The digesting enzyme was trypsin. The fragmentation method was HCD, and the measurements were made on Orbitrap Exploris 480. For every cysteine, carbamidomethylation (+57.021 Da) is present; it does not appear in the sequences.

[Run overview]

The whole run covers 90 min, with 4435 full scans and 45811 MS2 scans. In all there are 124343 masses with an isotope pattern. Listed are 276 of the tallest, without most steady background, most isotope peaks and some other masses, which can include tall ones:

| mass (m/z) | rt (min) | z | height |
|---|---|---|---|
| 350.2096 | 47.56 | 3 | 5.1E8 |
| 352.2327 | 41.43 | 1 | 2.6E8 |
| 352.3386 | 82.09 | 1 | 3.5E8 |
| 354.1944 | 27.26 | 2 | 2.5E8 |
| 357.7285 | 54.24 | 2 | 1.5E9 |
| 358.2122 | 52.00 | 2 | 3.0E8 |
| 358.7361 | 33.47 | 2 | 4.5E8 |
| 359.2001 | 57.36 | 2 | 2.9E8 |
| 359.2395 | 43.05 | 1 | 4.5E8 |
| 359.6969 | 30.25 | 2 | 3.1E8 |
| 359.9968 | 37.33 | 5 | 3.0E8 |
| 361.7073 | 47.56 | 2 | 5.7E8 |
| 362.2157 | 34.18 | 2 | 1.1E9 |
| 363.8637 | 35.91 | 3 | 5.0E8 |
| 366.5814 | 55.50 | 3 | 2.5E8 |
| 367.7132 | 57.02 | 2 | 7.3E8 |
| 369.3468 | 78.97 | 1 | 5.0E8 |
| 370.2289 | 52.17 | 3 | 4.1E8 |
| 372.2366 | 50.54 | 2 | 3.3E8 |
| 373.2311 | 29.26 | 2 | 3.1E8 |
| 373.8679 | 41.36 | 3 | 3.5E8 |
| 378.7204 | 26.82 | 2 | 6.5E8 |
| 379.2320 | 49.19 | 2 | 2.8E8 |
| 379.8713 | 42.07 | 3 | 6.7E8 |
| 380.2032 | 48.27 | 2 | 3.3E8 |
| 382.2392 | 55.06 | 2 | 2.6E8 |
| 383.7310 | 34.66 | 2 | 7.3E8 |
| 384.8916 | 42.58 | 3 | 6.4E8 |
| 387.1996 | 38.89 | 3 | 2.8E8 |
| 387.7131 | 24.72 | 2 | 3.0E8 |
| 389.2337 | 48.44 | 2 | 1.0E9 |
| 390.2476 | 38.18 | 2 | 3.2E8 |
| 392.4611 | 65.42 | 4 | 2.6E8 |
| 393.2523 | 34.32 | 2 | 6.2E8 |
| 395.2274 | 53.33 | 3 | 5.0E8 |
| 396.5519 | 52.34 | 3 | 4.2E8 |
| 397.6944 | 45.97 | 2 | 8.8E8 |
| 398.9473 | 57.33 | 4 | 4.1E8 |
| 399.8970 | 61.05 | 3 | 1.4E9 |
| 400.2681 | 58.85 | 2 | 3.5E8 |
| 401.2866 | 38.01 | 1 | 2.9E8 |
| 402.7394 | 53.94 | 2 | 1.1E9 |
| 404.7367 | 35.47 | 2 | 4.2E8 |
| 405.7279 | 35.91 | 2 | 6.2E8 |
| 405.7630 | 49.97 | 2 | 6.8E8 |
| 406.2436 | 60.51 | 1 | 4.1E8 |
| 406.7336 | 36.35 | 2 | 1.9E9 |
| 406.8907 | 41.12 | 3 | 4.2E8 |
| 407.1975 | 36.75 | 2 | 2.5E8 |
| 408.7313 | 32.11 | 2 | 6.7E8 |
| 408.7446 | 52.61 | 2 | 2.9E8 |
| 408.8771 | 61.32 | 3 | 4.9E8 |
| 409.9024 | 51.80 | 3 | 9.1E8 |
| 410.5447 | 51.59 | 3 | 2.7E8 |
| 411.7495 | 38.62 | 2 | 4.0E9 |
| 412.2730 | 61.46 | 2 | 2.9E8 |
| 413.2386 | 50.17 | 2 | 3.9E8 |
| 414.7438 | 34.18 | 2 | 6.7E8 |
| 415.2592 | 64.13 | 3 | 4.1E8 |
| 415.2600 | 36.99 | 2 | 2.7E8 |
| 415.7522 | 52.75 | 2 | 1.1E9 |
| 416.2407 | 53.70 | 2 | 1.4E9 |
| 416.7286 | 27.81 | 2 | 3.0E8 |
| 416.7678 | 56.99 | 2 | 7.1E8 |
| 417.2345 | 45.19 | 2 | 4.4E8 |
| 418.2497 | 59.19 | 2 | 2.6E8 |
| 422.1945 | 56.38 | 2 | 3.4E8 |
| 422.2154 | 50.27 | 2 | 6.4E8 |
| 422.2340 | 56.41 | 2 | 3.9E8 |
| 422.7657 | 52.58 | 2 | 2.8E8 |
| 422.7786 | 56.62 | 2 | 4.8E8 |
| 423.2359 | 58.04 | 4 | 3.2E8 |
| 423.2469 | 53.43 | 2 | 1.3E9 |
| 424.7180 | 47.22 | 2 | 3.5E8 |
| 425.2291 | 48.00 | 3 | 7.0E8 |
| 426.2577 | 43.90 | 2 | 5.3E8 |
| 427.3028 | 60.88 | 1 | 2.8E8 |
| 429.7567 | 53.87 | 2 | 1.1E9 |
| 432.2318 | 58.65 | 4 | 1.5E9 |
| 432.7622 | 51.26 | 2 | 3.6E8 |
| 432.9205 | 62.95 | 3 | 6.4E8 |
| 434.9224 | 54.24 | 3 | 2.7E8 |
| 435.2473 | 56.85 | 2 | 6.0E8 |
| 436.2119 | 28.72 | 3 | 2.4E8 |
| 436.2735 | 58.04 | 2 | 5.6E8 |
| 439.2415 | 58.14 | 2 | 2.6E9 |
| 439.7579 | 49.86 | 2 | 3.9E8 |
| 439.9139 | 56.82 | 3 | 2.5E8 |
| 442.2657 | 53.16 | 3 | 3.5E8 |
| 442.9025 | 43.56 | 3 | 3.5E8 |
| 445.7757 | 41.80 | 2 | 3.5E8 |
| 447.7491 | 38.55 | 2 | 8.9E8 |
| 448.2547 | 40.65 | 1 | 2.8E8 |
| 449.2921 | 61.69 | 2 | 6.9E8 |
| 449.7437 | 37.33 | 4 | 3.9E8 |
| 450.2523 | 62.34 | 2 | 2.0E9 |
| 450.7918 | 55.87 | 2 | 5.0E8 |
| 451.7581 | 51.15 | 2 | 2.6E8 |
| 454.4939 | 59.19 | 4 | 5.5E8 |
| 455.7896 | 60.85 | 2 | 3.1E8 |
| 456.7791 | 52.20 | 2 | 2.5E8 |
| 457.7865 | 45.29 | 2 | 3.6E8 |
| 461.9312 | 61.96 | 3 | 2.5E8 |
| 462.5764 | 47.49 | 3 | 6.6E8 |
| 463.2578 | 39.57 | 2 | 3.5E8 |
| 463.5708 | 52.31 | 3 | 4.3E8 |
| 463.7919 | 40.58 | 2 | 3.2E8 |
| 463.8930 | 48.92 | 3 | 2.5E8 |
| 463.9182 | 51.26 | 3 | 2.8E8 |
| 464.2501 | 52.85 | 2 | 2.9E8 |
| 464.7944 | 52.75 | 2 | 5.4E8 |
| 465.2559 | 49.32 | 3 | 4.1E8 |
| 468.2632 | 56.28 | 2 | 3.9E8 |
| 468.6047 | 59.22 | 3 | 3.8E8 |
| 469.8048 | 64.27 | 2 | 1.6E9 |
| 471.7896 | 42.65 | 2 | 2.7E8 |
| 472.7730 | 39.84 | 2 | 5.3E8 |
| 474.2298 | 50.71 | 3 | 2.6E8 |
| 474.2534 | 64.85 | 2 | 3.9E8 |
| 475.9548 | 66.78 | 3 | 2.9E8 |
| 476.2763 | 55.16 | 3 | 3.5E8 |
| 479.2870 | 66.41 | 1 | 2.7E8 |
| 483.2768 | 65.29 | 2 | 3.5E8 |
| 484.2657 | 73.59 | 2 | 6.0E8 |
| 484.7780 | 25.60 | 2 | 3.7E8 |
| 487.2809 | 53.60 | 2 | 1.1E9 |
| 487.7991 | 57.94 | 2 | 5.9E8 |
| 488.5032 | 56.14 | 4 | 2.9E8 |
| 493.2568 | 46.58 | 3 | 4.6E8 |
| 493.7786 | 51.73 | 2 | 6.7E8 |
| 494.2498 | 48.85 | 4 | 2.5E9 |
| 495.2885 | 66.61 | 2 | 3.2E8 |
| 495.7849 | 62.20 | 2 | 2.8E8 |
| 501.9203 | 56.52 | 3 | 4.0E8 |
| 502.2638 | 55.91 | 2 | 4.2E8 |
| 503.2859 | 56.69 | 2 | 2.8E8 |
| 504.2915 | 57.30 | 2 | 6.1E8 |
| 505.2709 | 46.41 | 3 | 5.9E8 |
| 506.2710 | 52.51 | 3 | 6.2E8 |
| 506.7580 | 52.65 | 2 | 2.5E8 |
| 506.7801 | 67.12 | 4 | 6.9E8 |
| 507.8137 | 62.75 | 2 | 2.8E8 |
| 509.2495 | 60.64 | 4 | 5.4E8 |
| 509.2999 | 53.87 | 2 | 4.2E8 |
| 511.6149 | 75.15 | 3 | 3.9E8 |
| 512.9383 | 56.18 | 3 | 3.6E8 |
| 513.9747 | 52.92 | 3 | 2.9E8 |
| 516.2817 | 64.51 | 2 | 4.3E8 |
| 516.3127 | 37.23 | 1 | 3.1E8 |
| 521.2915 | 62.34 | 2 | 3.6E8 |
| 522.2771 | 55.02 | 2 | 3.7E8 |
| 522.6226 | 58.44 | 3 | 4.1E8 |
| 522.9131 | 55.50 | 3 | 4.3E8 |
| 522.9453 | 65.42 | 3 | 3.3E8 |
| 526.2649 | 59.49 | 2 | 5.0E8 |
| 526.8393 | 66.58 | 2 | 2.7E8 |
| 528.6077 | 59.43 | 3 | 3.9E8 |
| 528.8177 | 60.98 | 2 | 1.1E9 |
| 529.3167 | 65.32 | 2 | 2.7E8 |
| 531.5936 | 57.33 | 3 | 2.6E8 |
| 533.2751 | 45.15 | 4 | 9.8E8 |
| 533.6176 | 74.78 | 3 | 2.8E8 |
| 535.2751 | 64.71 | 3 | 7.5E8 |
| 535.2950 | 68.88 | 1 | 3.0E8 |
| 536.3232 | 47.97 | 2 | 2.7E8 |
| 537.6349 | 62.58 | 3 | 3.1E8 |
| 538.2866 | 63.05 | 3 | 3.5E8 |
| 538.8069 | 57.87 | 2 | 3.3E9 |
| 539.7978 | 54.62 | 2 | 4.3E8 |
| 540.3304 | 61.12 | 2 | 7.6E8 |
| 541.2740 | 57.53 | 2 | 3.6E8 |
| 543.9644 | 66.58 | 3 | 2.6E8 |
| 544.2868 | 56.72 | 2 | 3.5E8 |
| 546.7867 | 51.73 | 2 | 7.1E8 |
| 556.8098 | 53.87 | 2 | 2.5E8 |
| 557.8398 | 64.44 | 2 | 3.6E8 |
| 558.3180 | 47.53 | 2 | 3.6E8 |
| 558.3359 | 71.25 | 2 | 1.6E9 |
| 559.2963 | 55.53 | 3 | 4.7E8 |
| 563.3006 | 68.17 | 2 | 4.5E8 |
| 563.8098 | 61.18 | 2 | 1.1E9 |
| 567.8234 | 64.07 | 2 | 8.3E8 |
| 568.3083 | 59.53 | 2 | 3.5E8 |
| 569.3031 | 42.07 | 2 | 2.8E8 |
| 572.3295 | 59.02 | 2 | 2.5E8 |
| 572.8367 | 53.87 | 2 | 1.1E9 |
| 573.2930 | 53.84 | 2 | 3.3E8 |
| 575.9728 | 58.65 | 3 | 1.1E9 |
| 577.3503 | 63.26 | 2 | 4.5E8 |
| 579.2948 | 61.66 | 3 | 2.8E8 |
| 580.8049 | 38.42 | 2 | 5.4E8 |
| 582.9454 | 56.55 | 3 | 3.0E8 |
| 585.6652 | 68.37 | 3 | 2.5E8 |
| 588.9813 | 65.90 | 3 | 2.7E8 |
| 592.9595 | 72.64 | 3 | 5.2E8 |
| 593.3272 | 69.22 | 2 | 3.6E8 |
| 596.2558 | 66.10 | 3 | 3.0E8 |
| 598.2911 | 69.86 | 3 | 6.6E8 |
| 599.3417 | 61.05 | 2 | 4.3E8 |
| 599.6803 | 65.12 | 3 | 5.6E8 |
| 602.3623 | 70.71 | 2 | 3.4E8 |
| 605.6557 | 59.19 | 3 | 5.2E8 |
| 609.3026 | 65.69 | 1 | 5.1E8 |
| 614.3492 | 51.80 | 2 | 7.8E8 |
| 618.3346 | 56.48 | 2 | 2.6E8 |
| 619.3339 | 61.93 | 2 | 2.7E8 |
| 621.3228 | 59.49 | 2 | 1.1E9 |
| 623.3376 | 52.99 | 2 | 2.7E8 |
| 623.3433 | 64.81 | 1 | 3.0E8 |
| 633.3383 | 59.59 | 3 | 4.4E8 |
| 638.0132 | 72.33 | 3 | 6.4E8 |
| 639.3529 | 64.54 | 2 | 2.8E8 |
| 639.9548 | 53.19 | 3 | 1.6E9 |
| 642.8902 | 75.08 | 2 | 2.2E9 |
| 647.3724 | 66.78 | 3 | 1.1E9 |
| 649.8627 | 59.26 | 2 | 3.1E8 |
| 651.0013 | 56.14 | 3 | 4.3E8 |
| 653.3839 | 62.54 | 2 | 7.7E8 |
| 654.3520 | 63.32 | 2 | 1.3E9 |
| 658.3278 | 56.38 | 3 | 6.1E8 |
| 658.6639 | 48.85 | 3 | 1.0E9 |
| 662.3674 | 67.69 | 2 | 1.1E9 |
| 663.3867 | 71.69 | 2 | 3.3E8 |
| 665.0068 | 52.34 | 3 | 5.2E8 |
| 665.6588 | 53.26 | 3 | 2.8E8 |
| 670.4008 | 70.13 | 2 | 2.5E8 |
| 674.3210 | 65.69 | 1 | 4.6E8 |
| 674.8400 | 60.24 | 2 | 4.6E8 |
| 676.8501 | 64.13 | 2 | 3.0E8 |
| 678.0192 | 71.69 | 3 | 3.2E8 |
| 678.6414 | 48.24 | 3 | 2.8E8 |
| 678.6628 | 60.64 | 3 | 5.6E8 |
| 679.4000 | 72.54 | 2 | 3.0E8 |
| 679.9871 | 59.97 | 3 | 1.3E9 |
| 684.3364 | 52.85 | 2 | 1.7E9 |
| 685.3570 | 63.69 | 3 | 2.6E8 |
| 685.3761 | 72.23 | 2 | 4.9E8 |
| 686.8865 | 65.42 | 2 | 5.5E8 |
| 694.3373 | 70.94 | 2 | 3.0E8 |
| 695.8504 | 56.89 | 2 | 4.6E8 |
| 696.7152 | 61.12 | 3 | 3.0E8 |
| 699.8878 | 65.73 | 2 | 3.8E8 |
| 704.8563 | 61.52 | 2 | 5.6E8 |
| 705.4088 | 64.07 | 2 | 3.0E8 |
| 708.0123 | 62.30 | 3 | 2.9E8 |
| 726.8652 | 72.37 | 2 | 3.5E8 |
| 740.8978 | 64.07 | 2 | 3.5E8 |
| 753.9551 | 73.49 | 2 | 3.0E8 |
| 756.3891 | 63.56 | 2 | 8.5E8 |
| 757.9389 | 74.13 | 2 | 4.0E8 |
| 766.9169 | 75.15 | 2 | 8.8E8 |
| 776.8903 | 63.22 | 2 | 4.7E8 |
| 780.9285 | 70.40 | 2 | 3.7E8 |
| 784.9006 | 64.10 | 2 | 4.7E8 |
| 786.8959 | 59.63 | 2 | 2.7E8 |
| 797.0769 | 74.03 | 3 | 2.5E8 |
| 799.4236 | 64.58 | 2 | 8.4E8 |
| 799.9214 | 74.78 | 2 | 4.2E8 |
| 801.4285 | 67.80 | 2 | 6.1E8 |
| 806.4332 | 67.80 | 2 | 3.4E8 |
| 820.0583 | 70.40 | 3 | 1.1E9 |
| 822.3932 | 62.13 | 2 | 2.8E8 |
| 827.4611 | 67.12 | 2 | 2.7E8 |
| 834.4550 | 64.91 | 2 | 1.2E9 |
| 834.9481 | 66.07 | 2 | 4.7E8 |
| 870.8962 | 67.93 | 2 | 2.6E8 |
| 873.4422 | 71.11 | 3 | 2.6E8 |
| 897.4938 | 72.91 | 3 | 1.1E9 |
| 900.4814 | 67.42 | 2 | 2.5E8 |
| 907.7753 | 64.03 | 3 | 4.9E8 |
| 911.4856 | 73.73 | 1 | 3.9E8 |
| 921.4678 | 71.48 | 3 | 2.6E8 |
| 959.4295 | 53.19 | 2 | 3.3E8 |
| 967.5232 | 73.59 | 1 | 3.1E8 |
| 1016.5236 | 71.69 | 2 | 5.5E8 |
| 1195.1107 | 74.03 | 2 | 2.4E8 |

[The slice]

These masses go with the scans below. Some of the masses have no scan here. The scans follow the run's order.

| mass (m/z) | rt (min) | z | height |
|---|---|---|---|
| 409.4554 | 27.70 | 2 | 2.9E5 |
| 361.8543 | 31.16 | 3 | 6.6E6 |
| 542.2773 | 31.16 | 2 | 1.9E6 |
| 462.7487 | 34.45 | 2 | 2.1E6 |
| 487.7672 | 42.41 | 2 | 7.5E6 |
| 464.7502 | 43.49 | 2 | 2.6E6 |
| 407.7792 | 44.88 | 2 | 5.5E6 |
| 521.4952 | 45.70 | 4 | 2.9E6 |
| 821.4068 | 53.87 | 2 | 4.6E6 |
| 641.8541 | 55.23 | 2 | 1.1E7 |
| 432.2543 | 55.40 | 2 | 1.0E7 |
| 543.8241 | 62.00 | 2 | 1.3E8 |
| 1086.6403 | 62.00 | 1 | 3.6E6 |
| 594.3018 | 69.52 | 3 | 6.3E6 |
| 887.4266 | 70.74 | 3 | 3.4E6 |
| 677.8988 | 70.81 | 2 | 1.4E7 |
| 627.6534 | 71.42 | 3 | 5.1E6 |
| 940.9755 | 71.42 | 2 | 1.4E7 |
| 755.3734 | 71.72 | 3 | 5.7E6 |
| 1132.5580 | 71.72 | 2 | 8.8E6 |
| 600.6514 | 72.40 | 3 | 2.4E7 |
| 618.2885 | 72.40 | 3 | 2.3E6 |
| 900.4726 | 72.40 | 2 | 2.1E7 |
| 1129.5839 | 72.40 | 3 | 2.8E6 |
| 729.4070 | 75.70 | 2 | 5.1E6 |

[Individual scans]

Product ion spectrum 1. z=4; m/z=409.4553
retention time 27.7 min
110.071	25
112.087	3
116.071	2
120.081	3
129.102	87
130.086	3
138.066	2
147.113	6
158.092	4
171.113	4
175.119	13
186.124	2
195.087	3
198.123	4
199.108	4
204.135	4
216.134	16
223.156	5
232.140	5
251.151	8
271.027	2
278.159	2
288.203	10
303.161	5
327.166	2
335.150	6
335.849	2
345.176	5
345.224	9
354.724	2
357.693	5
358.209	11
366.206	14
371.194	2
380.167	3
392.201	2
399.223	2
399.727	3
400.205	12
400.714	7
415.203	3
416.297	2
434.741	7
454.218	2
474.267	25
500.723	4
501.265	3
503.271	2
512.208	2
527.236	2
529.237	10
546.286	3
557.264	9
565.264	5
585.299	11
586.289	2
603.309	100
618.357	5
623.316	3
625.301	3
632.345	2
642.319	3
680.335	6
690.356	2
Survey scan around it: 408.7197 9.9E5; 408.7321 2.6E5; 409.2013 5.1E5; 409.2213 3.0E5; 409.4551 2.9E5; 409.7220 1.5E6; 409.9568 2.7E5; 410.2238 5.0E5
Explained peaks: 110.071: immonium H | 175.119: y(1) | 358.209: a(3) | 434.741: y(7)++ | 680.335: y(11)-H2O++ | 158.092: y(1)-NH3 | 112.087: immonium R-NH3 | 625.301: y(10)++ | 503.271: y(8)++ | 399.223: y(6)++ | 278.159: y(4)++ | 335.849: y(8)+++
Peptide call: KEQDEHALESHRR
Certainty: 0.90

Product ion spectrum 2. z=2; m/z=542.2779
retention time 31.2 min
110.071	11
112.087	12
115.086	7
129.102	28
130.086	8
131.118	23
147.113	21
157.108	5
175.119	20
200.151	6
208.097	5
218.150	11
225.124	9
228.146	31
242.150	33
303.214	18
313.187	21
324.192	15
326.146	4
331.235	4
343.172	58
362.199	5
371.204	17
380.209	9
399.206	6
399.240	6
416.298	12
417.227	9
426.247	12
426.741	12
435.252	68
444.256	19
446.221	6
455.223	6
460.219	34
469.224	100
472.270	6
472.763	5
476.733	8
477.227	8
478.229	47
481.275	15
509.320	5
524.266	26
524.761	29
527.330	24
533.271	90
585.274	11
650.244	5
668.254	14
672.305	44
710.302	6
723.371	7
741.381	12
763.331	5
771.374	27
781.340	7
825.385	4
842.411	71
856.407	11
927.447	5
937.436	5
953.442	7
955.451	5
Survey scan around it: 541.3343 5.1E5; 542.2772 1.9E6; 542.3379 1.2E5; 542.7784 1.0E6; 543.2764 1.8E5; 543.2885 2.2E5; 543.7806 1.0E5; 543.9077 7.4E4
Explained peaks: 533.271: parent-H2O++ | 842.411: y(8) | 672.305: y(6) | 242.150: b(2) | 771.374: y(7) | 313.187: b(3) | 175.119: y(1) | 481.275: b(5)-H2O | 112.087: immonium R-NH3 | 110.071: immonium H | 585.274: y(5) | 225.124: b(2)-NH3 | 477.227: y(9)-NH3++ | 476.733: y(9)-H2O++ | 953.442: y(9)-NH3 | 455.223: b(9)++ | 446.221: b(9)-H2O++ | 399.206: y(3) | 157.108: y(1)-H2O | 825.385: y(8)-NH3
Peptide call: LQAVSGESHR
Certainty: 0.90

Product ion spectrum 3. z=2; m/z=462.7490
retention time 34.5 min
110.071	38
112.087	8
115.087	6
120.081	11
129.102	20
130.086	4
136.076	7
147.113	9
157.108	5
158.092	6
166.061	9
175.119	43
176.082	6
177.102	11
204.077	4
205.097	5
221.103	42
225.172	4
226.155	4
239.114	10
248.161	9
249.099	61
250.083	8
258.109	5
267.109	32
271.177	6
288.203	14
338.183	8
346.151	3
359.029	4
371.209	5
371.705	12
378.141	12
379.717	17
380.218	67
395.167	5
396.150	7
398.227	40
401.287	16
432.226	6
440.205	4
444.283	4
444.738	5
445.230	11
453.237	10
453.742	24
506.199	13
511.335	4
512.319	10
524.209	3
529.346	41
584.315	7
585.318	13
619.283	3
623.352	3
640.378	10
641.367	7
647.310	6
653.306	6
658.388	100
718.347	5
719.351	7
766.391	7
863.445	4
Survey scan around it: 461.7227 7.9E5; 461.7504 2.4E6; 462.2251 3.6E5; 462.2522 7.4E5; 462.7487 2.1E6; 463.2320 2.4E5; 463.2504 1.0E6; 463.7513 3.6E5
Explained peaks: 658.388: y(5) | 249.099: b(2)-H2O | 175.119: y(1) | 529.346: y(4) | 398.227: y(6)++ | 110.071: immonium H | 267.109: b(2) | 453.742: parent-H2O++ | 401.287: y(3) | 288.203: y(2) | 506.199: b(4)-H2O | 378.141: b(3)-H2O | 640.378: y(5)-H2O | 512.319: y(4)-NH3 | 239.114: a(2) | 112.087: immonium R-NH3 | 641.367: y(5)-NH3 | 396.150: b(3) | 158.092: y(1)-NH3 | 271.177: y(2)-NH3 | 258.109: internal EQ | 157.108: y(1)-H2O | 395.167: internal HEQ | 511.335: y(4)-H2O | 619.283: b(5)-H2O | 524.209: b(4)
Peptide call: EHEQIIR
Certainty: 0.99

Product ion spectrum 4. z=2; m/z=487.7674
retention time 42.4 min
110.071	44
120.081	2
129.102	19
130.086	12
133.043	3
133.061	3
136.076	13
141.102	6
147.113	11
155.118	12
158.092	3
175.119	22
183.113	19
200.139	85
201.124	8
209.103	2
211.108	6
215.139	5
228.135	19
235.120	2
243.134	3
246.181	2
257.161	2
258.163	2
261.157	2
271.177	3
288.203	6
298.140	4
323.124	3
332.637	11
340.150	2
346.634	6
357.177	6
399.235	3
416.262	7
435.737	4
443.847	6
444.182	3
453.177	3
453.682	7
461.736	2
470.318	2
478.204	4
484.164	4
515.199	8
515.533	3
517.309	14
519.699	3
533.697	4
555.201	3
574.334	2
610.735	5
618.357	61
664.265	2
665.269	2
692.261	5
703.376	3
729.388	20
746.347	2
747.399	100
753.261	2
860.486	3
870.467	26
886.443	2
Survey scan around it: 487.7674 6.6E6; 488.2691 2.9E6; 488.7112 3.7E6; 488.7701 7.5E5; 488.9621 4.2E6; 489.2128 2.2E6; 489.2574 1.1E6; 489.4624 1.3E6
Explained peaks: 747.399: y(6) | 200.139: a(2) | 618.357: y(5) | 175.119: y(1) | 729.388: y(6)-H2O | 228.135: b(2) | 517.309: y(4) | 416.262: y(3) | 211.108: b(2)-NH3 | 288.203: y(2) | 357.177: b(3) | 215.139: internal LE-CO | 860.486: y(7) | 158.092: y(1)-NH3 | 271.177: y(2)-NH3 | 243.134: internal LE | 399.235: y(3)-NH3 | 340.150: b(3)-NH3
Peptide call: NLETTQIR
Certainty: 0.99

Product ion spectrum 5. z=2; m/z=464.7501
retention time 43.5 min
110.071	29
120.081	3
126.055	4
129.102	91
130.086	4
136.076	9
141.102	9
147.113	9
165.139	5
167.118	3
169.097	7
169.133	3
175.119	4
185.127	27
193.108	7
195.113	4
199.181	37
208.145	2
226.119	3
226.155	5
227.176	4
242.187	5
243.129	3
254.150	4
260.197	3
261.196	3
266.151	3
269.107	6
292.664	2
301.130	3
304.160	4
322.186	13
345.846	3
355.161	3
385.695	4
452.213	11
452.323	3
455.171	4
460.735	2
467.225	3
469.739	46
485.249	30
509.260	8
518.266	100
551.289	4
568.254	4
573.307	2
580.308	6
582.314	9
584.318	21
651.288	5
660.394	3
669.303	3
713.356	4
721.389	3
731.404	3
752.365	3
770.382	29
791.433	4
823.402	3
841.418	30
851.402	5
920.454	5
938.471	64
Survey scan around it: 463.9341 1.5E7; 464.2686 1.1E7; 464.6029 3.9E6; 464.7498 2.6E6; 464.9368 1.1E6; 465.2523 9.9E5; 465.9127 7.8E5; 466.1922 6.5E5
Explained peaks: 129.102: y(1)-H2O | 110.071: immonium H | 322.186: y(6)-NH3++ | 147.113: y(1) | 269.107: b(2) | 651.288: b(6)-H2O | 242.187: y(2)-H2O | 130.086: y(1)-NH3 | 455.171: b(4) | 568.254: b(5) | 791.433: y(7) | 660.394: y(6) | 260.197: y(2) | 669.303: b(6)
Peptide call: HMGEITIK
Certainty: 0.85
Lower-ranked matches: something unlisted (confidence 0.15)

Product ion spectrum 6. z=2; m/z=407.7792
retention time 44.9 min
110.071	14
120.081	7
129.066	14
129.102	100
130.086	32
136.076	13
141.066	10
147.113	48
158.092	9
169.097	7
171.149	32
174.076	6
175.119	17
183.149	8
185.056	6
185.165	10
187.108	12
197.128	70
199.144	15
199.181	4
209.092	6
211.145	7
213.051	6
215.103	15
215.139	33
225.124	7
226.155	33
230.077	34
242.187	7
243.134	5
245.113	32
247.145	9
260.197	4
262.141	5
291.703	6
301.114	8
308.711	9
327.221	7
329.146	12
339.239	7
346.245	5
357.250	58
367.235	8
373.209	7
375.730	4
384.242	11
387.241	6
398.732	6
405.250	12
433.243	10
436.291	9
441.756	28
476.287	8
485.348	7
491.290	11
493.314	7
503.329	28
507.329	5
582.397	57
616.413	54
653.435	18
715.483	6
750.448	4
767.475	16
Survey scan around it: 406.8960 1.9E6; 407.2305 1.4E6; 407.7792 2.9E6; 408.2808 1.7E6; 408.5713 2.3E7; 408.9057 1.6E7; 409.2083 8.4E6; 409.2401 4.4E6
Explained peaks: 616.413: y(5) | 171.149: a(2) | 503.329: y(4) | 175.119: y(1) | 199.144: b(2) | 308.711: y(5)++ | 158.092: y(1)-NH3 | 715.483: y(6)
Peptide call: VVISLKR
Certainty: 0.60
Lower-ranked matches: something unlisted (confidence 0.40)
Probable co-eluting peptide: ELVDNAPKPIK, 3+, precursor 408.57. Ions: 147.113: y(1) | 243.134: b(2) | 260.197: y(2) | 357.250: y(3) | 485.348: y(4) | 582.397: y(5) | 653.435: y(6) | 767.475: y(7)

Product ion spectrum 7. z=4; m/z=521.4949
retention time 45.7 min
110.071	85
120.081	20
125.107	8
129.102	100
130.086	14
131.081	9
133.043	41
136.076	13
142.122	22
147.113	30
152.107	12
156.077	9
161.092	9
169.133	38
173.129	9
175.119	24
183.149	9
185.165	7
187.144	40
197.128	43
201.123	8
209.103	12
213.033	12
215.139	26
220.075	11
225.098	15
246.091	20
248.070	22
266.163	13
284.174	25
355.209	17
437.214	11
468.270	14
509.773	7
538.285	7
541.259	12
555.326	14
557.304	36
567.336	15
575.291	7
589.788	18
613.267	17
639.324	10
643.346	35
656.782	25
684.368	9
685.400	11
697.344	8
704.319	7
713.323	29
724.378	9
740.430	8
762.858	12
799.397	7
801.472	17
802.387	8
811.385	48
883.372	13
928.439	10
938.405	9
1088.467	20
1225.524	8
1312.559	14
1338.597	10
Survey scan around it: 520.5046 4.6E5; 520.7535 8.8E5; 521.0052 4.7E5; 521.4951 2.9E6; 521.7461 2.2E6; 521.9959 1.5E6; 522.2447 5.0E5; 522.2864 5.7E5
Explained peaks: 129.102: y(1)-H2O | 110.071: immonium H | 811.385: y(14)++ | 197.128: b(2)-H2O | 133.043: immonium C(cam) | 187.144: a(2) | 147.113: y(1) | 713.323: y(12)++ | 215.139: b(2) | 284.174: y(2) | 656.782: y(11)++ | 248.070: internal SC | 1088.467: y(9) | 613.267: y(10)++ | 355.209: y(3) | 225.098: internal SH | 1312.559: y(11) | 130.086: y(1)-NH3 | 555.326: y(5) | 266.163: y(2)-H2O | 762.858: y(13)++ | 209.103: internal AH | 541.259: y(14)+++ | 220.075: internal SC-CO | 928.439: y(8) | 173.129: internal IS-CO | 684.368: y(6) | 1225.524: y(10) | 802.387: y(14)-H2O++ | 201.123: internal IS | 799.397: y(7) | 704.319: y(12)-H2O++
Peptide call: LTSCPVISHCEDESLAHK
Certainty: 0.99

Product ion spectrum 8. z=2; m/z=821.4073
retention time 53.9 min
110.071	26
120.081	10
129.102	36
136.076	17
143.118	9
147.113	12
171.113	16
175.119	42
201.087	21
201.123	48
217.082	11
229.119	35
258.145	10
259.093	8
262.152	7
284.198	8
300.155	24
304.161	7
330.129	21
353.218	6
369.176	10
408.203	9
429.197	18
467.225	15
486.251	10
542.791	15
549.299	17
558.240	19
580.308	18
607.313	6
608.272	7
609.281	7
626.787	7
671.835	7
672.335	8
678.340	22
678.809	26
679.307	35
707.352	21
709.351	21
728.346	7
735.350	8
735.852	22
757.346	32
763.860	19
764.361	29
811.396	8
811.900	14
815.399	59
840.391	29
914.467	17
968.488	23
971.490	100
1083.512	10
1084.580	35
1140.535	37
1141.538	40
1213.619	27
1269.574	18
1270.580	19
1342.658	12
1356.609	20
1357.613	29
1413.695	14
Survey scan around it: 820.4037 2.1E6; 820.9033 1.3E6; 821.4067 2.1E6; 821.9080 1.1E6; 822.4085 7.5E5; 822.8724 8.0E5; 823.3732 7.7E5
Explained peaks: 971.490: y(9) | 815.399: y(7) | 201.123: a(2) | 175.119: y(1) | 1084.580: y(10) | 229.119: b(2) | 1213.619: y(11) | 110.071: immonium H | 300.155: b(3) | 678.340: y(6) | 201.087: internal AE | 707.352: y(13)++ | 330.129: internal AEE | 558.240: b(5) | 429.197: b(4) | 549.299: y(5) | 914.467: y(8) | 171.113: internal IG | 542.791: y(10)++ | 1413.695: y(13) | 1342.658: y(12) | 217.082: internal ES | 486.251: y(9)++ | 408.203: y(7)++ | 143.118: internal IG-CO | 672.335: y(12)++ iso1 | 259.093: internal EE | 262.152: y(2) | 728.346: b(7) | 671.835: y(12)++ | 607.313: y(11)++
Peptide call: DIAEEIGVHESTVSR
Certainty: 0.99

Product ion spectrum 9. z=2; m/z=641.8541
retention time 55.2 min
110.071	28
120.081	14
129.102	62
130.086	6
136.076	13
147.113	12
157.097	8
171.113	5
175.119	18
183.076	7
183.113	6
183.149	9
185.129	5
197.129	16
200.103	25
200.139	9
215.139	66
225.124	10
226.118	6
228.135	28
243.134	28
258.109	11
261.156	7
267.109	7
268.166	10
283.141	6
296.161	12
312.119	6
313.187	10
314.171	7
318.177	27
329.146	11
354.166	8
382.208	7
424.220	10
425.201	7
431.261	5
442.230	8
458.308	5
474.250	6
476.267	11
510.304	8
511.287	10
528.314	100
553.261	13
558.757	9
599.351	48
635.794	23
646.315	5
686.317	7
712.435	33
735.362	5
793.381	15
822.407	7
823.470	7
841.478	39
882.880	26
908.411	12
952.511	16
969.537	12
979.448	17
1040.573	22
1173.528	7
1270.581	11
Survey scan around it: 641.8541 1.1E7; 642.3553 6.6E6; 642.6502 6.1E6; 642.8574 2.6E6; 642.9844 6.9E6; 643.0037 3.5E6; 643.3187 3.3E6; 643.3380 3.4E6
Explained peaks: 528.314: y(5) | 215.139: a(2) | 129.102: y(1)-H2O | 599.351: y(6) | 841.478: y(8) | 712.435: y(7) | 243.134: b(2) | 318.177: y(3) | 200.103: internal AQ | 1040.573: y(10) | 952.511: y(9)-NH3 | 553.261: b(5)-H2O | 296.161: b(3)-H2O | 147.113: y(1) | 969.537: y(9) | 329.146: internal AQE | 476.267: y(9)-H2O++ | 258.109: internal QE | 268.166: internal PIG | 511.287: y(5)-NH3 | 424.220: b(4)-H2O | 225.124: b(2)-H2O | 313.187: internal LAQ | 442.230: b(4) | 823.470: y(8)-H2O | 261.156: y(2) | 425.201: b(4)-NH3 | 382.208: internal PIGN | 314.171: b(3) | 130.086: y(1)-NH3 | 431.261: y(4) | 171.113: internal IG | 185.129: internal LA
Peptide call: ELAQELAPIGNK
Certainty: 0.99

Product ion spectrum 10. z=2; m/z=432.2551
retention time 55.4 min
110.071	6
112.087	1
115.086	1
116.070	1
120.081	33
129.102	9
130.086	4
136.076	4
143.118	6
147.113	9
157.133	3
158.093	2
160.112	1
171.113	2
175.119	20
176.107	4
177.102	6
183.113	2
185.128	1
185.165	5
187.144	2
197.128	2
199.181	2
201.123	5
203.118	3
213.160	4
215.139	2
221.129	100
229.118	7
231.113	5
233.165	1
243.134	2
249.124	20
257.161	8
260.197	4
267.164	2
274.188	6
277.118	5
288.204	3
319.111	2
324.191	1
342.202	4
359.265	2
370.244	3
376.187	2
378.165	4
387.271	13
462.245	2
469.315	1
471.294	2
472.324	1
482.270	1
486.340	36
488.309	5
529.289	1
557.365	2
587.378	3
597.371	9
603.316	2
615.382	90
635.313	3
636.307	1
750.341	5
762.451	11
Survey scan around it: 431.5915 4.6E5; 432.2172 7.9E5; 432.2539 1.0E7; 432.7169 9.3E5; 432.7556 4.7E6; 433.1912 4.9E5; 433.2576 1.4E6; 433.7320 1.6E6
Explained peaks: 221.129: a(2) | 615.382: y(5) | 486.340: y(4) | 120.081: immonium F | 175.119: y(1) | 249.124: b(2) | 387.271: y(3) | 762.451: y(6) | 597.371: y(5)-H2O | 257.161: y(2)-NH3 | 229.118: internal EV | 274.188: y(2) | 201.123: internal EV-CO | 277.118: internal FE | 231.113: b(2)-H2O | 185.165: internal VI-CO | 213.160: internal VI | 342.202: internal EVI | 378.165: b(3) | 370.244: y(3)-NH3 | 376.187: internal FEV | 158.093: y(1)-NH3 | 112.087: immonium R-NH3 | 469.315: y(4)-NH3 | 324.191: internal EVI-H2O
Peptide call: TFEVIVR
Certainty: 0.99

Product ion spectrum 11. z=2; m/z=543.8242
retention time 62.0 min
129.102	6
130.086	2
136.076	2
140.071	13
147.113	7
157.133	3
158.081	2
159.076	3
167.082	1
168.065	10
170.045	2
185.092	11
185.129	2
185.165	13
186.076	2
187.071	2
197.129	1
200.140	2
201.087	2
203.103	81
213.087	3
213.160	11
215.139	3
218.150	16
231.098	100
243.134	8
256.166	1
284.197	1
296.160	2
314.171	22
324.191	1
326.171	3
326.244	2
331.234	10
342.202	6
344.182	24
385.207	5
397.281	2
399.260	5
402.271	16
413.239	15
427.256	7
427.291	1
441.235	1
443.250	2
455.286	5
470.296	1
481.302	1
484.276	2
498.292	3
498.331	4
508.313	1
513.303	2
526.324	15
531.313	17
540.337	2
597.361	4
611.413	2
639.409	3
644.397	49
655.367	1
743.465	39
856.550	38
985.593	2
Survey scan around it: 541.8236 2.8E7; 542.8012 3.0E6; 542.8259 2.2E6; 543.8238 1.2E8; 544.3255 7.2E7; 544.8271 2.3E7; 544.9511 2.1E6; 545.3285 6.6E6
Explained peaks: 231.098: b(2) | 203.103: a(2) | 644.397: y(6) | 743.465: y(7) | 856.550: y(8) | 344.182: b(3) | 314.171: internal LEA | 531.313: y(5) | 402.271: y(4) | 218.150: y(2) | 413.239: internal VLEA | 185.165: internal LV-CO | 213.160: internal LV | 331.234: y(3) | 243.134: internal EL | 427.256: internal LEAI | 147.113: y(1) | 342.202: internal ELV | 129.102: y(1)-H2O | 455.286: internal ELVL | 385.207: internal EAIA | 215.139: internal EL-CO | 326.171: b(3)-H2O | 213.087: b(2)-H2O | 157.133: internal AI-CO | 443.250: b(4) | 513.303: y(5)-H2O | 185.129: internal AI | 201.087: internal EA | 130.086: y(1)-NH3 | 200.140: y(2)-H2O | 985.593: y(9) | 326.244: internal LVL | 296.160: internal LEA-H2O | 256.166: internal AIA | 324.191: internal ELV-H2O
Peptide call: TELVLEAIAK
Certainty: 0.99

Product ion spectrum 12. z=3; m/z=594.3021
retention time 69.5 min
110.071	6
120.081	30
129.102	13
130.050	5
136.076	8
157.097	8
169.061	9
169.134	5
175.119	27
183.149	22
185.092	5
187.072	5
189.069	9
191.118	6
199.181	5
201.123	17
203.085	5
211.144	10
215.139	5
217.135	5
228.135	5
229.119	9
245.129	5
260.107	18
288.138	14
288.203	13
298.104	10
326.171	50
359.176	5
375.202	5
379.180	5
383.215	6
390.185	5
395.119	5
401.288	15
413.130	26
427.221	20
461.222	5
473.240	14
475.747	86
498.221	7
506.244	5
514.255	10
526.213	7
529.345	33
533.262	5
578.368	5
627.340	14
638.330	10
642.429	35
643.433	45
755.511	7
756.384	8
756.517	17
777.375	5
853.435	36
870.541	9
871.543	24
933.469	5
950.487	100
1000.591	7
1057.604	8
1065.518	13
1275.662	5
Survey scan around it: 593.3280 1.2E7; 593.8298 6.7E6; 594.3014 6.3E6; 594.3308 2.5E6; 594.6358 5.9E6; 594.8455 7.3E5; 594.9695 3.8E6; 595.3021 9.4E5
Explained peaks: 950.487: y(8) | 475.747: y(8)++ | 326.171: internal PLD | 853.435: y(7) | 120.081: immonium F | 175.119: y(1) | 183.149: internal PL-CO | 427.221: y(7)++ | 260.107: internal GMA | 201.123: internal LD-CO | 288.138: b(3) | 627.340: y(5) | 473.240: internal FPLD | 1065.518: y(9) | 129.102: a(2) | 514.255: y(4) | 638.330: y(11)++ | 211.144: internal PL | 189.069: internal GM | 229.119: internal LD | 756.384: y(6) | 157.097: b(2) | 110.071: immonium H | 383.215: y(3) | 1275.662: y(11) | 359.176: b(4) | 217.135: internal FP-CO | 203.085: internal MA | 245.129: internal FP | 533.262: y(9)++ | 933.469: y(8)-NH3 | 506.244: b(5)
Peptide call: VGMAFPLDPPELMAHR
Certainty: 0.99

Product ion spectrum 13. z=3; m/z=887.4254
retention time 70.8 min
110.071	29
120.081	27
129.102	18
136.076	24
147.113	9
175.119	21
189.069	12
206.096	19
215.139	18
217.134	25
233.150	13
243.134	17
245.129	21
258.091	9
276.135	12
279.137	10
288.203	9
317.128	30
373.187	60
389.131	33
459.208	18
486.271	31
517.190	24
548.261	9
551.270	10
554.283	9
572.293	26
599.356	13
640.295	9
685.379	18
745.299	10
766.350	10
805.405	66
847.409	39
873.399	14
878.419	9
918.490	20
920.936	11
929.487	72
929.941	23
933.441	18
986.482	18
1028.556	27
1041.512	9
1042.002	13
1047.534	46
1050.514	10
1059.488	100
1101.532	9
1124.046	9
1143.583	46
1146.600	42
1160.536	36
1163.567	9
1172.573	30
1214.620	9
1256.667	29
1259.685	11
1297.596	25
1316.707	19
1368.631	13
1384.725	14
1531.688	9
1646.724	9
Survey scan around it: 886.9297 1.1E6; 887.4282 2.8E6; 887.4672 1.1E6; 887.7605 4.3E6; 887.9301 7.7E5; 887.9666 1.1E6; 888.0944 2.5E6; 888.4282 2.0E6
Explained peaks: 1059.488: y(9) | 373.187: internal QPF | 847.409: y(7) | 1160.536: y(10) | 486.271: internal PFQI | 317.128: b(3) | 1172.573: y(20)++ | 110.071: immonium H | 120.081: immonium F | 1297.596: y(11) | 136.076: immonium Y | 929.941: y(16)++ | 175.119: y(1) | 986.482: y(17)++ | 873.399: y(15)++ | 1042.002: y(18)-NH3++ | 1368.631: y(12) | 599.356: internal PFQII | 189.069: b(2) | 920.936: y(16)-H2O++ | 1050.514: y(18)++ | 766.350: y(13)++ | 548.261: y(4) | 1124.046: y(19)++ | 640.295: y(11)-H2O++ | 1646.724: y(14) | 1041.512: y(18)-H2O++ | 1531.688: y(13) | 1163.567: b(21)++
Peptide call: MGQPFQIIVDYAHTPDGLENVCR
Certainty: 0.99

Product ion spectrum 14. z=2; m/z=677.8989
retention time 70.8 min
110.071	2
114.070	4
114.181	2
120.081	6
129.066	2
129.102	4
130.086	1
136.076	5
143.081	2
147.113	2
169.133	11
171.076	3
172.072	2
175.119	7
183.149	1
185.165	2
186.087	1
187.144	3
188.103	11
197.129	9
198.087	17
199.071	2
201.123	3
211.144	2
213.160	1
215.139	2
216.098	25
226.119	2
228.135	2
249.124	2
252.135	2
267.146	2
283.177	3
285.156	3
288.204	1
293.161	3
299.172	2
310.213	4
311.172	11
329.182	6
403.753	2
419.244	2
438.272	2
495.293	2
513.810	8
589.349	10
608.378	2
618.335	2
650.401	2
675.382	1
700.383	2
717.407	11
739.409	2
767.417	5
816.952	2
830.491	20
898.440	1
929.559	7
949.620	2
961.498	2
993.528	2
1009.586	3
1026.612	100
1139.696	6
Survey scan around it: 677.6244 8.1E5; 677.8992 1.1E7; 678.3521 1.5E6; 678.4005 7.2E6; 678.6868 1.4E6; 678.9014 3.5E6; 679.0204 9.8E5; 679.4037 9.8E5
Explained peaks: 1026.612: y(9) | 216.098: b(2) | 830.491: y(7) | 198.087: b(2)-H2O | 311.172: b(3)-H2O | 717.407: y(6) | 169.133: internal PV-CO | 188.103: a(2) | 589.349: y(5) | 197.129: internal PV | 513.810: y(9)++ | 929.559: y(8) | 175.119: y(1) | 329.182: b(3) | 1139.696: y(10) | 310.213: internal LPV | 187.144: internal TL-CO | 1009.586: y(9)-NH3 | 185.165: internal VL-CO | 419.244: y(3) | 438.272: internal PVLQ | 700.383: y(6)-NH3 | 211.144: internal LP | 215.139: internal TL | 608.378: internal PVLQGI | 495.293: internal PVLQG | 299.172: internal LQG | 199.071: b(2)-NH3 | 183.149: internal LP-CO | 288.204: y(2) | 213.160: internal VL | 186.087: internal QG
Peptide call: NTLPVLQGIMIR
Certainty: 0.99

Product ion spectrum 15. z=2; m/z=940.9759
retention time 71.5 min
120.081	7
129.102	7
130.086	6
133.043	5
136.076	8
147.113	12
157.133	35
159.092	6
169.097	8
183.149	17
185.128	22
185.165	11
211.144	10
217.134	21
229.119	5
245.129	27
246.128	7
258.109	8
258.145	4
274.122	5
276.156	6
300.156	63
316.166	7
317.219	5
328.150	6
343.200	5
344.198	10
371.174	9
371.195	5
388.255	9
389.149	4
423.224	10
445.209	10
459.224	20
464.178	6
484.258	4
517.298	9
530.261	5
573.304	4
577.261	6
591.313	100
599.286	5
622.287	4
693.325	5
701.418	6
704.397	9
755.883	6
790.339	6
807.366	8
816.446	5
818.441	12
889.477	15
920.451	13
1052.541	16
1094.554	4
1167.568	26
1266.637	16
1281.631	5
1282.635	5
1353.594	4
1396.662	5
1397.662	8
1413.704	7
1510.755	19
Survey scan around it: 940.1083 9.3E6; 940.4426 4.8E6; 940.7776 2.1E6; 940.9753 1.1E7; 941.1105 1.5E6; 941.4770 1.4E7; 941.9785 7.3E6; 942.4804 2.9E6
Explained peaks: 591.313: y(5) | 300.156: b(3) | 157.133: a(2) | 245.129: internal PF | 1167.568: y(10) | 185.128: b(2) | 217.134: internal PF-CO | 459.224: internal PFVD | 1510.755: y(13) | 183.149: internal IP-CO | 1266.637: y(11) | 1052.541: y(9) | 889.477: y(8) | 147.113: y(1) | 818.441: y(7) | 211.144: internal IP | 423.224: y(3) | 344.198: internal PFV | 445.209: internal PAFE | 704.397: y(6) | 169.097: internal AP | 136.076: immonium Y | 316.166: internal APF | 129.102: y(1)-H2O | 120.081: immonium F | 1413.704: y(12) | 276.156: y(2) | 464.178: internal DYAN | 755.883: y(13)++ | 130.086: y(1)-NH3 | 343.200: a(4) | 371.195: b(4) | 229.119: internal ID | 693.325: internal PFVDYA | 573.304: y(5)-H2O | 622.287: internal PFVDY | 258.145: y(2)-H2O
Peptide call: AIDAPFVDYANIPAFEK
Certainty: 0.99

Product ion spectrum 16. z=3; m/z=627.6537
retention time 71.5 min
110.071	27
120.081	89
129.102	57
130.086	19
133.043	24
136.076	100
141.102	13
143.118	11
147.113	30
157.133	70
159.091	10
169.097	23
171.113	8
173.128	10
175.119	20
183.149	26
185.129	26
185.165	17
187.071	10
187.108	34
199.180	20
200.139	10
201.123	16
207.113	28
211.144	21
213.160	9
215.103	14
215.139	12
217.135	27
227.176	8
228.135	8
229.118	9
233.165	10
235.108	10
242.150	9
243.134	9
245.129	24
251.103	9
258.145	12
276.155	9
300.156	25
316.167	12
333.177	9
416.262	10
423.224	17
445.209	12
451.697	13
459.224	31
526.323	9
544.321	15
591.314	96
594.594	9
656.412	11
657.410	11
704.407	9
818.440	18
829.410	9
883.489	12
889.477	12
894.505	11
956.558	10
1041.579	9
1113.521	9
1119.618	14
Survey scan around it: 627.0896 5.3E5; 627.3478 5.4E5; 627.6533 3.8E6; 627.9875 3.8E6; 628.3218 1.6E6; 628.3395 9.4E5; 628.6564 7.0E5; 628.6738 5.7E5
Same neutral mass as scan 15, at another charge and at about the same time. Shared peaks include that scan's b(2), b(3), y(1), y(2), y(3), y(5), y(7) and y(8).
Explained peaks: 136.076: immonium Y | 591.314: y(5) | 120.081: immonium F | 157.133: a(2) | 129.102: y(1)-H2O | 187.108: internal VD-CO | 459.224: internal PFVD | 147.113: y(1) | 207.113: internal YA-CO | 217.135: internal PF-CO | 183.149: internal IP-CO | 185.129: b(2) | 300.156: b(3) | 245.129: internal PF | 169.097: internal AP | 211.144: internal IP | 130.086: y(1)-NH3 | 818.440: y(7) | 423.224: y(3) | 201.123: internal ID-CO | 215.103: internal VD | 141.102: internal AP-CO | 258.145: y(2)-H2O | 889.477: y(8) | 316.167: internal APF | 445.209: internal PAFE | 200.139: internal NI-CO | 235.108: internal YA | 187.071: internal DA | 276.155: y(2) | 229.118: internal ID | 829.410: b(8) | 228.135: internal NI
Peptide call: AIDAPFVDYANIPAFEK
Certainty: 0.99

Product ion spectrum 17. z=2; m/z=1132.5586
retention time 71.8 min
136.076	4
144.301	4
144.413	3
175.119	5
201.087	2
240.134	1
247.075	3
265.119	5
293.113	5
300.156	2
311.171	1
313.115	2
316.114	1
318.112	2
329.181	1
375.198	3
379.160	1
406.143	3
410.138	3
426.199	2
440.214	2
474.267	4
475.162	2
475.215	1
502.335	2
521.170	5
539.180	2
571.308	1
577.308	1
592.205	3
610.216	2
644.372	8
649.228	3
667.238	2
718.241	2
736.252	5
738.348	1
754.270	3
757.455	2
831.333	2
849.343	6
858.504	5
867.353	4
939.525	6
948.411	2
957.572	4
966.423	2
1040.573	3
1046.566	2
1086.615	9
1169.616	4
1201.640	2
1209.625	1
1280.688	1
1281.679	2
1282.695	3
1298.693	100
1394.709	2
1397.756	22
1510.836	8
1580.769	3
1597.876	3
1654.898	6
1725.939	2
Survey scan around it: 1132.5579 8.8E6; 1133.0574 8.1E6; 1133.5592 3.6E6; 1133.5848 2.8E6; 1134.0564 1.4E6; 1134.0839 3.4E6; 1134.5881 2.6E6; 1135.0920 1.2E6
Explained peaks: 1298.693: y(12) | 1397.756: y(13) | 1086.615: y(10) | 1510.836: y(14) | 644.372: y(6) | 1654.898: y(16) | 849.343: b(8)-H2O | 858.504: y(8) | 521.170: b(4)-H2O | 293.113: b(2) | 175.119: y(1) | 736.252: b(7)-H2O | 265.119: a(2) | 474.267: y(4) | 957.572: y(9) | 867.353: b(8) | 136.076: immonium Y | 592.205: b(5)-H2O | 754.270: b(7) | 1597.876: y(15) | 406.143: b(3)-H2O | 375.198: y(3) | 410.138: internal YMD | 649.228: b(6)-H2O | 247.075: internal MD | 1201.640: y(11) | 300.156: internal VAE | 539.180: b(4) | 757.455: y(7) | 318.112: internal MDA | 948.411: b(9)-H2O | 201.087: internal AE | 966.423: b(9) | 1725.939: y(17) | 610.216: b(5) | 667.238: b(6) | 329.181: internal AGSL | 1280.688: y(12)-H2O
Peptide call: EYMDAGSLVPDEVTIGIVAER
Certainty: 0.99

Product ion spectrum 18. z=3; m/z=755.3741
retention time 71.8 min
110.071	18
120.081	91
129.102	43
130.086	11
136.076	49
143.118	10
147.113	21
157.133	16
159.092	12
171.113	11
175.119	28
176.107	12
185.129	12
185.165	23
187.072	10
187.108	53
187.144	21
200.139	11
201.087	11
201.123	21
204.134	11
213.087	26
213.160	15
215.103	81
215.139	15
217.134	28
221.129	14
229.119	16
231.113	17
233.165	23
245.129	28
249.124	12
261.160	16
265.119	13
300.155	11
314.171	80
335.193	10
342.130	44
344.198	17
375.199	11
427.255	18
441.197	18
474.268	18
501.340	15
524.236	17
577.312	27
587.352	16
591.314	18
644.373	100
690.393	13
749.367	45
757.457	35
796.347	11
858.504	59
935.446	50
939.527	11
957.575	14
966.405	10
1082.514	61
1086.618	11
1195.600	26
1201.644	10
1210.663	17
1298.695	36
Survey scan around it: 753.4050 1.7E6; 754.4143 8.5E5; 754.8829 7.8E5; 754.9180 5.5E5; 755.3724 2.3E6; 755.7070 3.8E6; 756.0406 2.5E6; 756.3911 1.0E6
The same neutral mass as scan 17, in a different charge state and at about the same time. The peaks in common include that scan's y(4), y(6), y(7), y(8), y(9), y(10), y(11) and y(12).
Explained peaks: 644.373: y(6) | 858.504: y(8) | 136.076: immonium Y | 749.367: parent-H2O+++ | 342.130: internal PDE | 1298.695: y(12) | 757.457: y(7) | 175.119: y(1) | 474.268: y(4) | 441.197: internal VPDE | 587.352: y(5) | 957.575: y(9) | 265.119: a(2) | 300.155: internal VAE | 375.199: y(3) | 1086.618: y(10) | 1201.644: y(11)
Peptide call: EYMDAGSLVPDEVTIGIVAER
Certainty: 0.99
Probable co-eluting peptide: DVVIFWGDELTSK, 2+, precursor 754.89. Ions: 147.113: y(1) | 215.103: b(2) | 314.171: b(3) | 335.193: y(3) | 427.255: b(4) | 935.446: y(8) | 1082.514: y(9) | 1195.600: y(10)

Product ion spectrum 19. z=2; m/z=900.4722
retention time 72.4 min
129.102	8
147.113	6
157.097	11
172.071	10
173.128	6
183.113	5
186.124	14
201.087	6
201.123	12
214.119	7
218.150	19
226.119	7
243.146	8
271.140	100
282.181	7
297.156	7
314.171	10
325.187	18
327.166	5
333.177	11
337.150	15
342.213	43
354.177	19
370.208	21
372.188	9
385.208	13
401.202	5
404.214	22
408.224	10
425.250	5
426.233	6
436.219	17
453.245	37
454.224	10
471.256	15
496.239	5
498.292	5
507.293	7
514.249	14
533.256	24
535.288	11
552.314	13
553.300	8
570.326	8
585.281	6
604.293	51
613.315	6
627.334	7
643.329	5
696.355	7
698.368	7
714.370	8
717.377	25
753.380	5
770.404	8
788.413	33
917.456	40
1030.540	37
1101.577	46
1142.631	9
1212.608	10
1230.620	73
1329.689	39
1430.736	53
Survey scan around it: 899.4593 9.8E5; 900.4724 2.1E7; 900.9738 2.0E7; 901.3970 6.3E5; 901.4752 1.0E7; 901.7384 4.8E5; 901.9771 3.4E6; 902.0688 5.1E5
Explained peaks: 271.140: b(3) | 1230.620: y(12) | 1430.736: y(14) | 604.293: y(6) | 1101.577: y(11) | 342.213: a(4) | 917.456: y(9) | 1329.689: y(13) | 453.245: b(5)-H2O | 1030.540: y(10) | 788.413: y(8) | 717.377: y(7) | 533.256: y(5) | 404.214: y(4) | 370.208: b(4) | 218.150: y(2) | 471.256: b(5) | 186.124: internal NV-CO | 552.314: b(6)-H2O | 385.208: internal ALEA | 201.123: y(2)-NH3 | 333.177: y(3) | 157.097: b(2) | 172.071: internal GN | 314.171: internal EAL | 454.224: b(5)-NH3 | 1212.608: y(12)-H2O | 372.188: internal GNVT | 553.300: b(6)-NH3 | 129.102: a(2) | 770.404: b(8) | 570.326: b(6) | 243.146: a(3) | 214.119: internal NV | 201.087: internal EA | 147.113: y(1) | 401.202: internal TVEA | 753.380: b(8)-NH3
Peptide call: VGNVTVEALEAIAEADAK
Certainty: 0.99

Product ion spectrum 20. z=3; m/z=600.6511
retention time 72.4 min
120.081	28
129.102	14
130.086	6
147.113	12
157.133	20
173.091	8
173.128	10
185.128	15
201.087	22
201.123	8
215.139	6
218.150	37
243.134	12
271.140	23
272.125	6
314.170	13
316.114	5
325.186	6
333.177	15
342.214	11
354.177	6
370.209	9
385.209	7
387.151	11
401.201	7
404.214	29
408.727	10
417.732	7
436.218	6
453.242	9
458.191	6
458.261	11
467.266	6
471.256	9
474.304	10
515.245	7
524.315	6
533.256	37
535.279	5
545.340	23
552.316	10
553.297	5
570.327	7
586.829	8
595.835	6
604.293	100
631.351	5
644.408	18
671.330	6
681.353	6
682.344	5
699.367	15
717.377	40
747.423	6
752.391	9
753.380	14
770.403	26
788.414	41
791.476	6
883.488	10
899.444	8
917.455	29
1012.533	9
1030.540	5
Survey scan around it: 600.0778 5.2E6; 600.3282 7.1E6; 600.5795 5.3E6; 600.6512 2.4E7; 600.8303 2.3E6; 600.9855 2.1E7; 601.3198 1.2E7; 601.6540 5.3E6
Same neutral mass as scan 19, at another charge and at about the same time. Recurring here: that scan's y(3), y(4), y(5), y(6), y(7), y(8), y(9) and y(10).
Explained peaks: 604.293: y(6) | 788.414: y(8) | 717.377: y(7) | 533.256: y(5) | 218.150: y(2) | 404.214: y(4) | 917.455: y(9) | 770.403: b(8) | 271.140: b(3) | 201.087: internal EA | 157.133: internal AL-CO | 333.177: y(3) | 699.367: b(7) | 185.128: internal AL | 129.102: a(2) | 753.380: b(8)-NH3 | 314.170: internal EAL | 147.113: y(1) | 243.134: internal LE | 342.214: a(4) | 387.151: internal AEAD | 552.316: b(6)-H2O | 883.488: b(9) | 471.256: b(5) | 453.242: b(5)-H2O | 370.209: b(4) | 1012.533: b(10) | 752.391: b(8)-H2O | 899.444: y(9)-H2O | 173.091: internal EA-CO | 201.123: y(2)-NH3 | 385.209: internal ALEA | 570.327: b(6) | 515.245: y(5)-H2O | 401.201: internal TVEA | 681.353: b(7)-H2O | 215.139: internal LE-CO | 272.125: internal AEA | 130.086: y(1)-NH3 | 1030.540: y(10) | 682.344: b(7)-NH3 | 316.114: internal EAD | 553.297: b(6)-NH3
Peptide call: VGNVTVEALEAIAEADAK
Certainty: 0.99

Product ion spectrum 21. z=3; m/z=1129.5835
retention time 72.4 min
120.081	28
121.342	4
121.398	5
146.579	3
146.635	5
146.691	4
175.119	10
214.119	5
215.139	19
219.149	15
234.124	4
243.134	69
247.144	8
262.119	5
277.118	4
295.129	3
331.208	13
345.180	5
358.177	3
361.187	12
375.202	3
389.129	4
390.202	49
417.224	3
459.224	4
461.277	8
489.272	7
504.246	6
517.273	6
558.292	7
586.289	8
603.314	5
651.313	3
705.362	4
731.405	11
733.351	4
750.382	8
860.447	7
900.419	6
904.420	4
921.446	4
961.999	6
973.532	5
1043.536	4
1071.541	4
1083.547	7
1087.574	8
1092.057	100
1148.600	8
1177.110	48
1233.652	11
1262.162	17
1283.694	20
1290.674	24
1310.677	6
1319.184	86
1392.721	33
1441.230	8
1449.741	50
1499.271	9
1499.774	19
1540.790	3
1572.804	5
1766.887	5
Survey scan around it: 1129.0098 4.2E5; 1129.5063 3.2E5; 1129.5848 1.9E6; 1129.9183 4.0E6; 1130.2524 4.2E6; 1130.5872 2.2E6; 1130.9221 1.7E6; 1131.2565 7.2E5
Explained peaks: 1092.057: y(19)++ | 1319.184: y(25)++ | 243.134: b(2) | 1449.741: y(27)++ | 390.202: b(3) | 1177.110: y(21)++ | 1392.721: y(26)++ | 120.081: immonium F | 1290.674: y(24)++ | 1283.694: y(12) | 215.139: a(2) | 1499.774: y(28)++ iso1 | 1262.162: y(23)++ | 219.149: internal FV-CO | 331.208: y(3) | 361.187: internal FVN | 731.405: y(7) | 1233.652: y(22)++ | 175.119: y(1) | 1499.271: y(28)++ | 750.382: b(6) | 1087.574: y(10) | 586.289: b(5)-NH3 | 1441.230: y(27)-NH3++ | 461.277: a(4) | 1148.600: y(20)++ | 247.144: internal FV | 860.447: y(8) | 489.272: b(4) | 1083.547: y(19)-NH3++ | 517.273: y(5) | 1310.677: y(25)-NH3++ | 961.999: y(17)++ | 262.119: internal NF | 603.314: b(5) | 1766.887: y(16) | 214.119: internal VN | 973.532: y(9) | 1572.804: y(29)++ | 277.118: internal EF | 234.124: internal NF-CO | 733.351: b(6)-NH3 | 904.420: b(9)-NH3 | 1043.536: y(18)++ | 921.446: b(9) | 417.224: internal PYR | 1540.790: y(14)
Peptide call: LEFVNFGGGIGIPYRPEQEPVNLETIGEGVR
Certainty: 0.99

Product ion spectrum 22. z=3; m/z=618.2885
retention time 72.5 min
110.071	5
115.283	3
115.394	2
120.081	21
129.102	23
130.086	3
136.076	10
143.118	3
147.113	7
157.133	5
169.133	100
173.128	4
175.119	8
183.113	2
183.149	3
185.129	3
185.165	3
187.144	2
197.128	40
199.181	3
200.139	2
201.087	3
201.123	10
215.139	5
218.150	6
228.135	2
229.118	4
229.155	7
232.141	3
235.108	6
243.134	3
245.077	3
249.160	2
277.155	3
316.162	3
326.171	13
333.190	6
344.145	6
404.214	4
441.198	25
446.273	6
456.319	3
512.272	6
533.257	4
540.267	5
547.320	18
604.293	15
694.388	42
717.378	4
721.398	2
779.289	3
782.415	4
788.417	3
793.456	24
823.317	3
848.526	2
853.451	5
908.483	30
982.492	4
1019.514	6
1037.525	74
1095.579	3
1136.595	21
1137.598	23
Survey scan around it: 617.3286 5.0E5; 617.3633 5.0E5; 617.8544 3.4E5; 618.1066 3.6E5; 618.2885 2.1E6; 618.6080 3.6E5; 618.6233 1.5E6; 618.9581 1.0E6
Explained peaks: 129.102: a(2) | 604.293: y(6) | 201.123: y(2)-NH3 | 147.113: y(1) | 218.150: y(2) | 533.257: y(5) | 717.378: y(7) | 404.214: y(4) | 130.086: y(1)-NH3 | 788.417: y(8) | 823.317: b(8) | 200.139: y(2)-H2O
Peptide call: VGNVTVEALEAIAEADAK with an iron(III) ion in place of three protons (+52.911 Da) (unlocalised)
Certainty: 0.40
Lower-ranked matches: something unlisted (confidence 0.60)

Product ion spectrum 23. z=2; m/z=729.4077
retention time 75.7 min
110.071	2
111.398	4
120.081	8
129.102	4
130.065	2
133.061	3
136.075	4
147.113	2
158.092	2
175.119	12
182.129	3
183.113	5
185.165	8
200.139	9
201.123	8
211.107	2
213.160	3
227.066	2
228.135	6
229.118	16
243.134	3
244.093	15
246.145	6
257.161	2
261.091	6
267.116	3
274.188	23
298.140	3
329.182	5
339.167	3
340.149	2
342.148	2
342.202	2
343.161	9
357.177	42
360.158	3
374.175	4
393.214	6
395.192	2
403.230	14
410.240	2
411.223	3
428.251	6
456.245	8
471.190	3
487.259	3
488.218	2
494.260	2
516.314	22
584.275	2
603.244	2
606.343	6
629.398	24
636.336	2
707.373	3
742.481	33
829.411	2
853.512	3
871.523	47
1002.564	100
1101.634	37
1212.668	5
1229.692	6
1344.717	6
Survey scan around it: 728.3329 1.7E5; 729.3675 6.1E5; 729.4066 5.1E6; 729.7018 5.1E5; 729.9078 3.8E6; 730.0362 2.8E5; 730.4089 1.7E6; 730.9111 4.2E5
Explained peaks: 1002.564: y(8) | 871.523: y(7) | 357.177: b(3) | 1101.634: y(9) | 742.481: y(6) | 629.398: y(5) | 274.188: y(2) | 516.314: y(4) | 229.118: b(2) | 244.093: internal DQ | 403.230: y(3) | 175.119: y(1) | 343.161: internal DQV | 200.139: internal QV-CO | 456.245: b(4) | 201.123: a(2) | 228.135: internal QV | 606.343: y(10)-H2O++ | 261.091: internal ME | 1229.692: y(10) | 1344.717: y(11) | 428.251: a(4) | 1212.668: y(10)-NH3 | 329.182: a(3) | 374.175: internal MEL | 853.512: y(7)-H2O | 339.167: b(3)-H2O | 243.134: internal EL | 487.259: internal MELL | 360.158: internal VME | 342.148: internal VME-H2O | 342.202: internal LEV | 257.161: y(2)-NH3 | 829.411: b(7) | 340.149: b(3)-NH3 | 158.092: y(1)-NH3 | 488.218: internal QVME | 211.107: b(2)-H2O
Peptide call: LDQVMELLLEVR
Certainty: 0.99

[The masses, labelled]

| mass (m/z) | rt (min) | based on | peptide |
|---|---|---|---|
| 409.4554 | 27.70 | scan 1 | KEQDEHALESHRR |
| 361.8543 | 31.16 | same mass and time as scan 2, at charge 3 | LQAVSGESHR |
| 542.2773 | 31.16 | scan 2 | LQAVSGESHR |
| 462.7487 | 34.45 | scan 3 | EHEQIIR |
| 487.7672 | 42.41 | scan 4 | NLETTQIR |
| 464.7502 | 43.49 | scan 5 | HMGEITIK |
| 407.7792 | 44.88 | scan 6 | VVISLKR (uncertain) |
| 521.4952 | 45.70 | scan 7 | LTSCPVISHCEDESLAHK |
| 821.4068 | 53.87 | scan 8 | DIAEEIGVHESTVSR |
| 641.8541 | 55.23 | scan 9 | ELAQELAPIGNK |
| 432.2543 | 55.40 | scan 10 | TFEVIVR |
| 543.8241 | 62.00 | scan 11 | TELVLEAIAK |
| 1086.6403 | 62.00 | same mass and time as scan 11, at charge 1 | TELVLEAIAK |
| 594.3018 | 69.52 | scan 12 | VGMAFPLDPPELMAHR |
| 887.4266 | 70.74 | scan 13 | MGQPFQIIVDYAHTPDGLENVCR |
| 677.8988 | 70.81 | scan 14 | NTLPVLQGIMIR |
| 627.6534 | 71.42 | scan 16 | AIDAPFVDYANIPAFEK |
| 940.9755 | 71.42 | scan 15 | AIDAPFVDYANIPAFEK |
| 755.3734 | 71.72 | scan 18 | EYMDAGSLVPDEVTIGIVAER |
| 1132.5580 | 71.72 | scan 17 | EYMDAGSLVPDEVTIGIVAER |
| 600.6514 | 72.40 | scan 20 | VGNVTVEALEAIAEADAK |
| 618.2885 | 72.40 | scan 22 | VGNVTVEALEAIAEADAK plus an iron(III) ion in place of three protons (+52.911 Da), site not determined (only a guess) |
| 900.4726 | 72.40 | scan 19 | VGNVTVEALEAIAEADAK |
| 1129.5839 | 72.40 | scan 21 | LEFVNFGGGIGIPYRPEQEPVNLETIGEGVR |
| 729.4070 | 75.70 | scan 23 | LDQVMELLLEVR |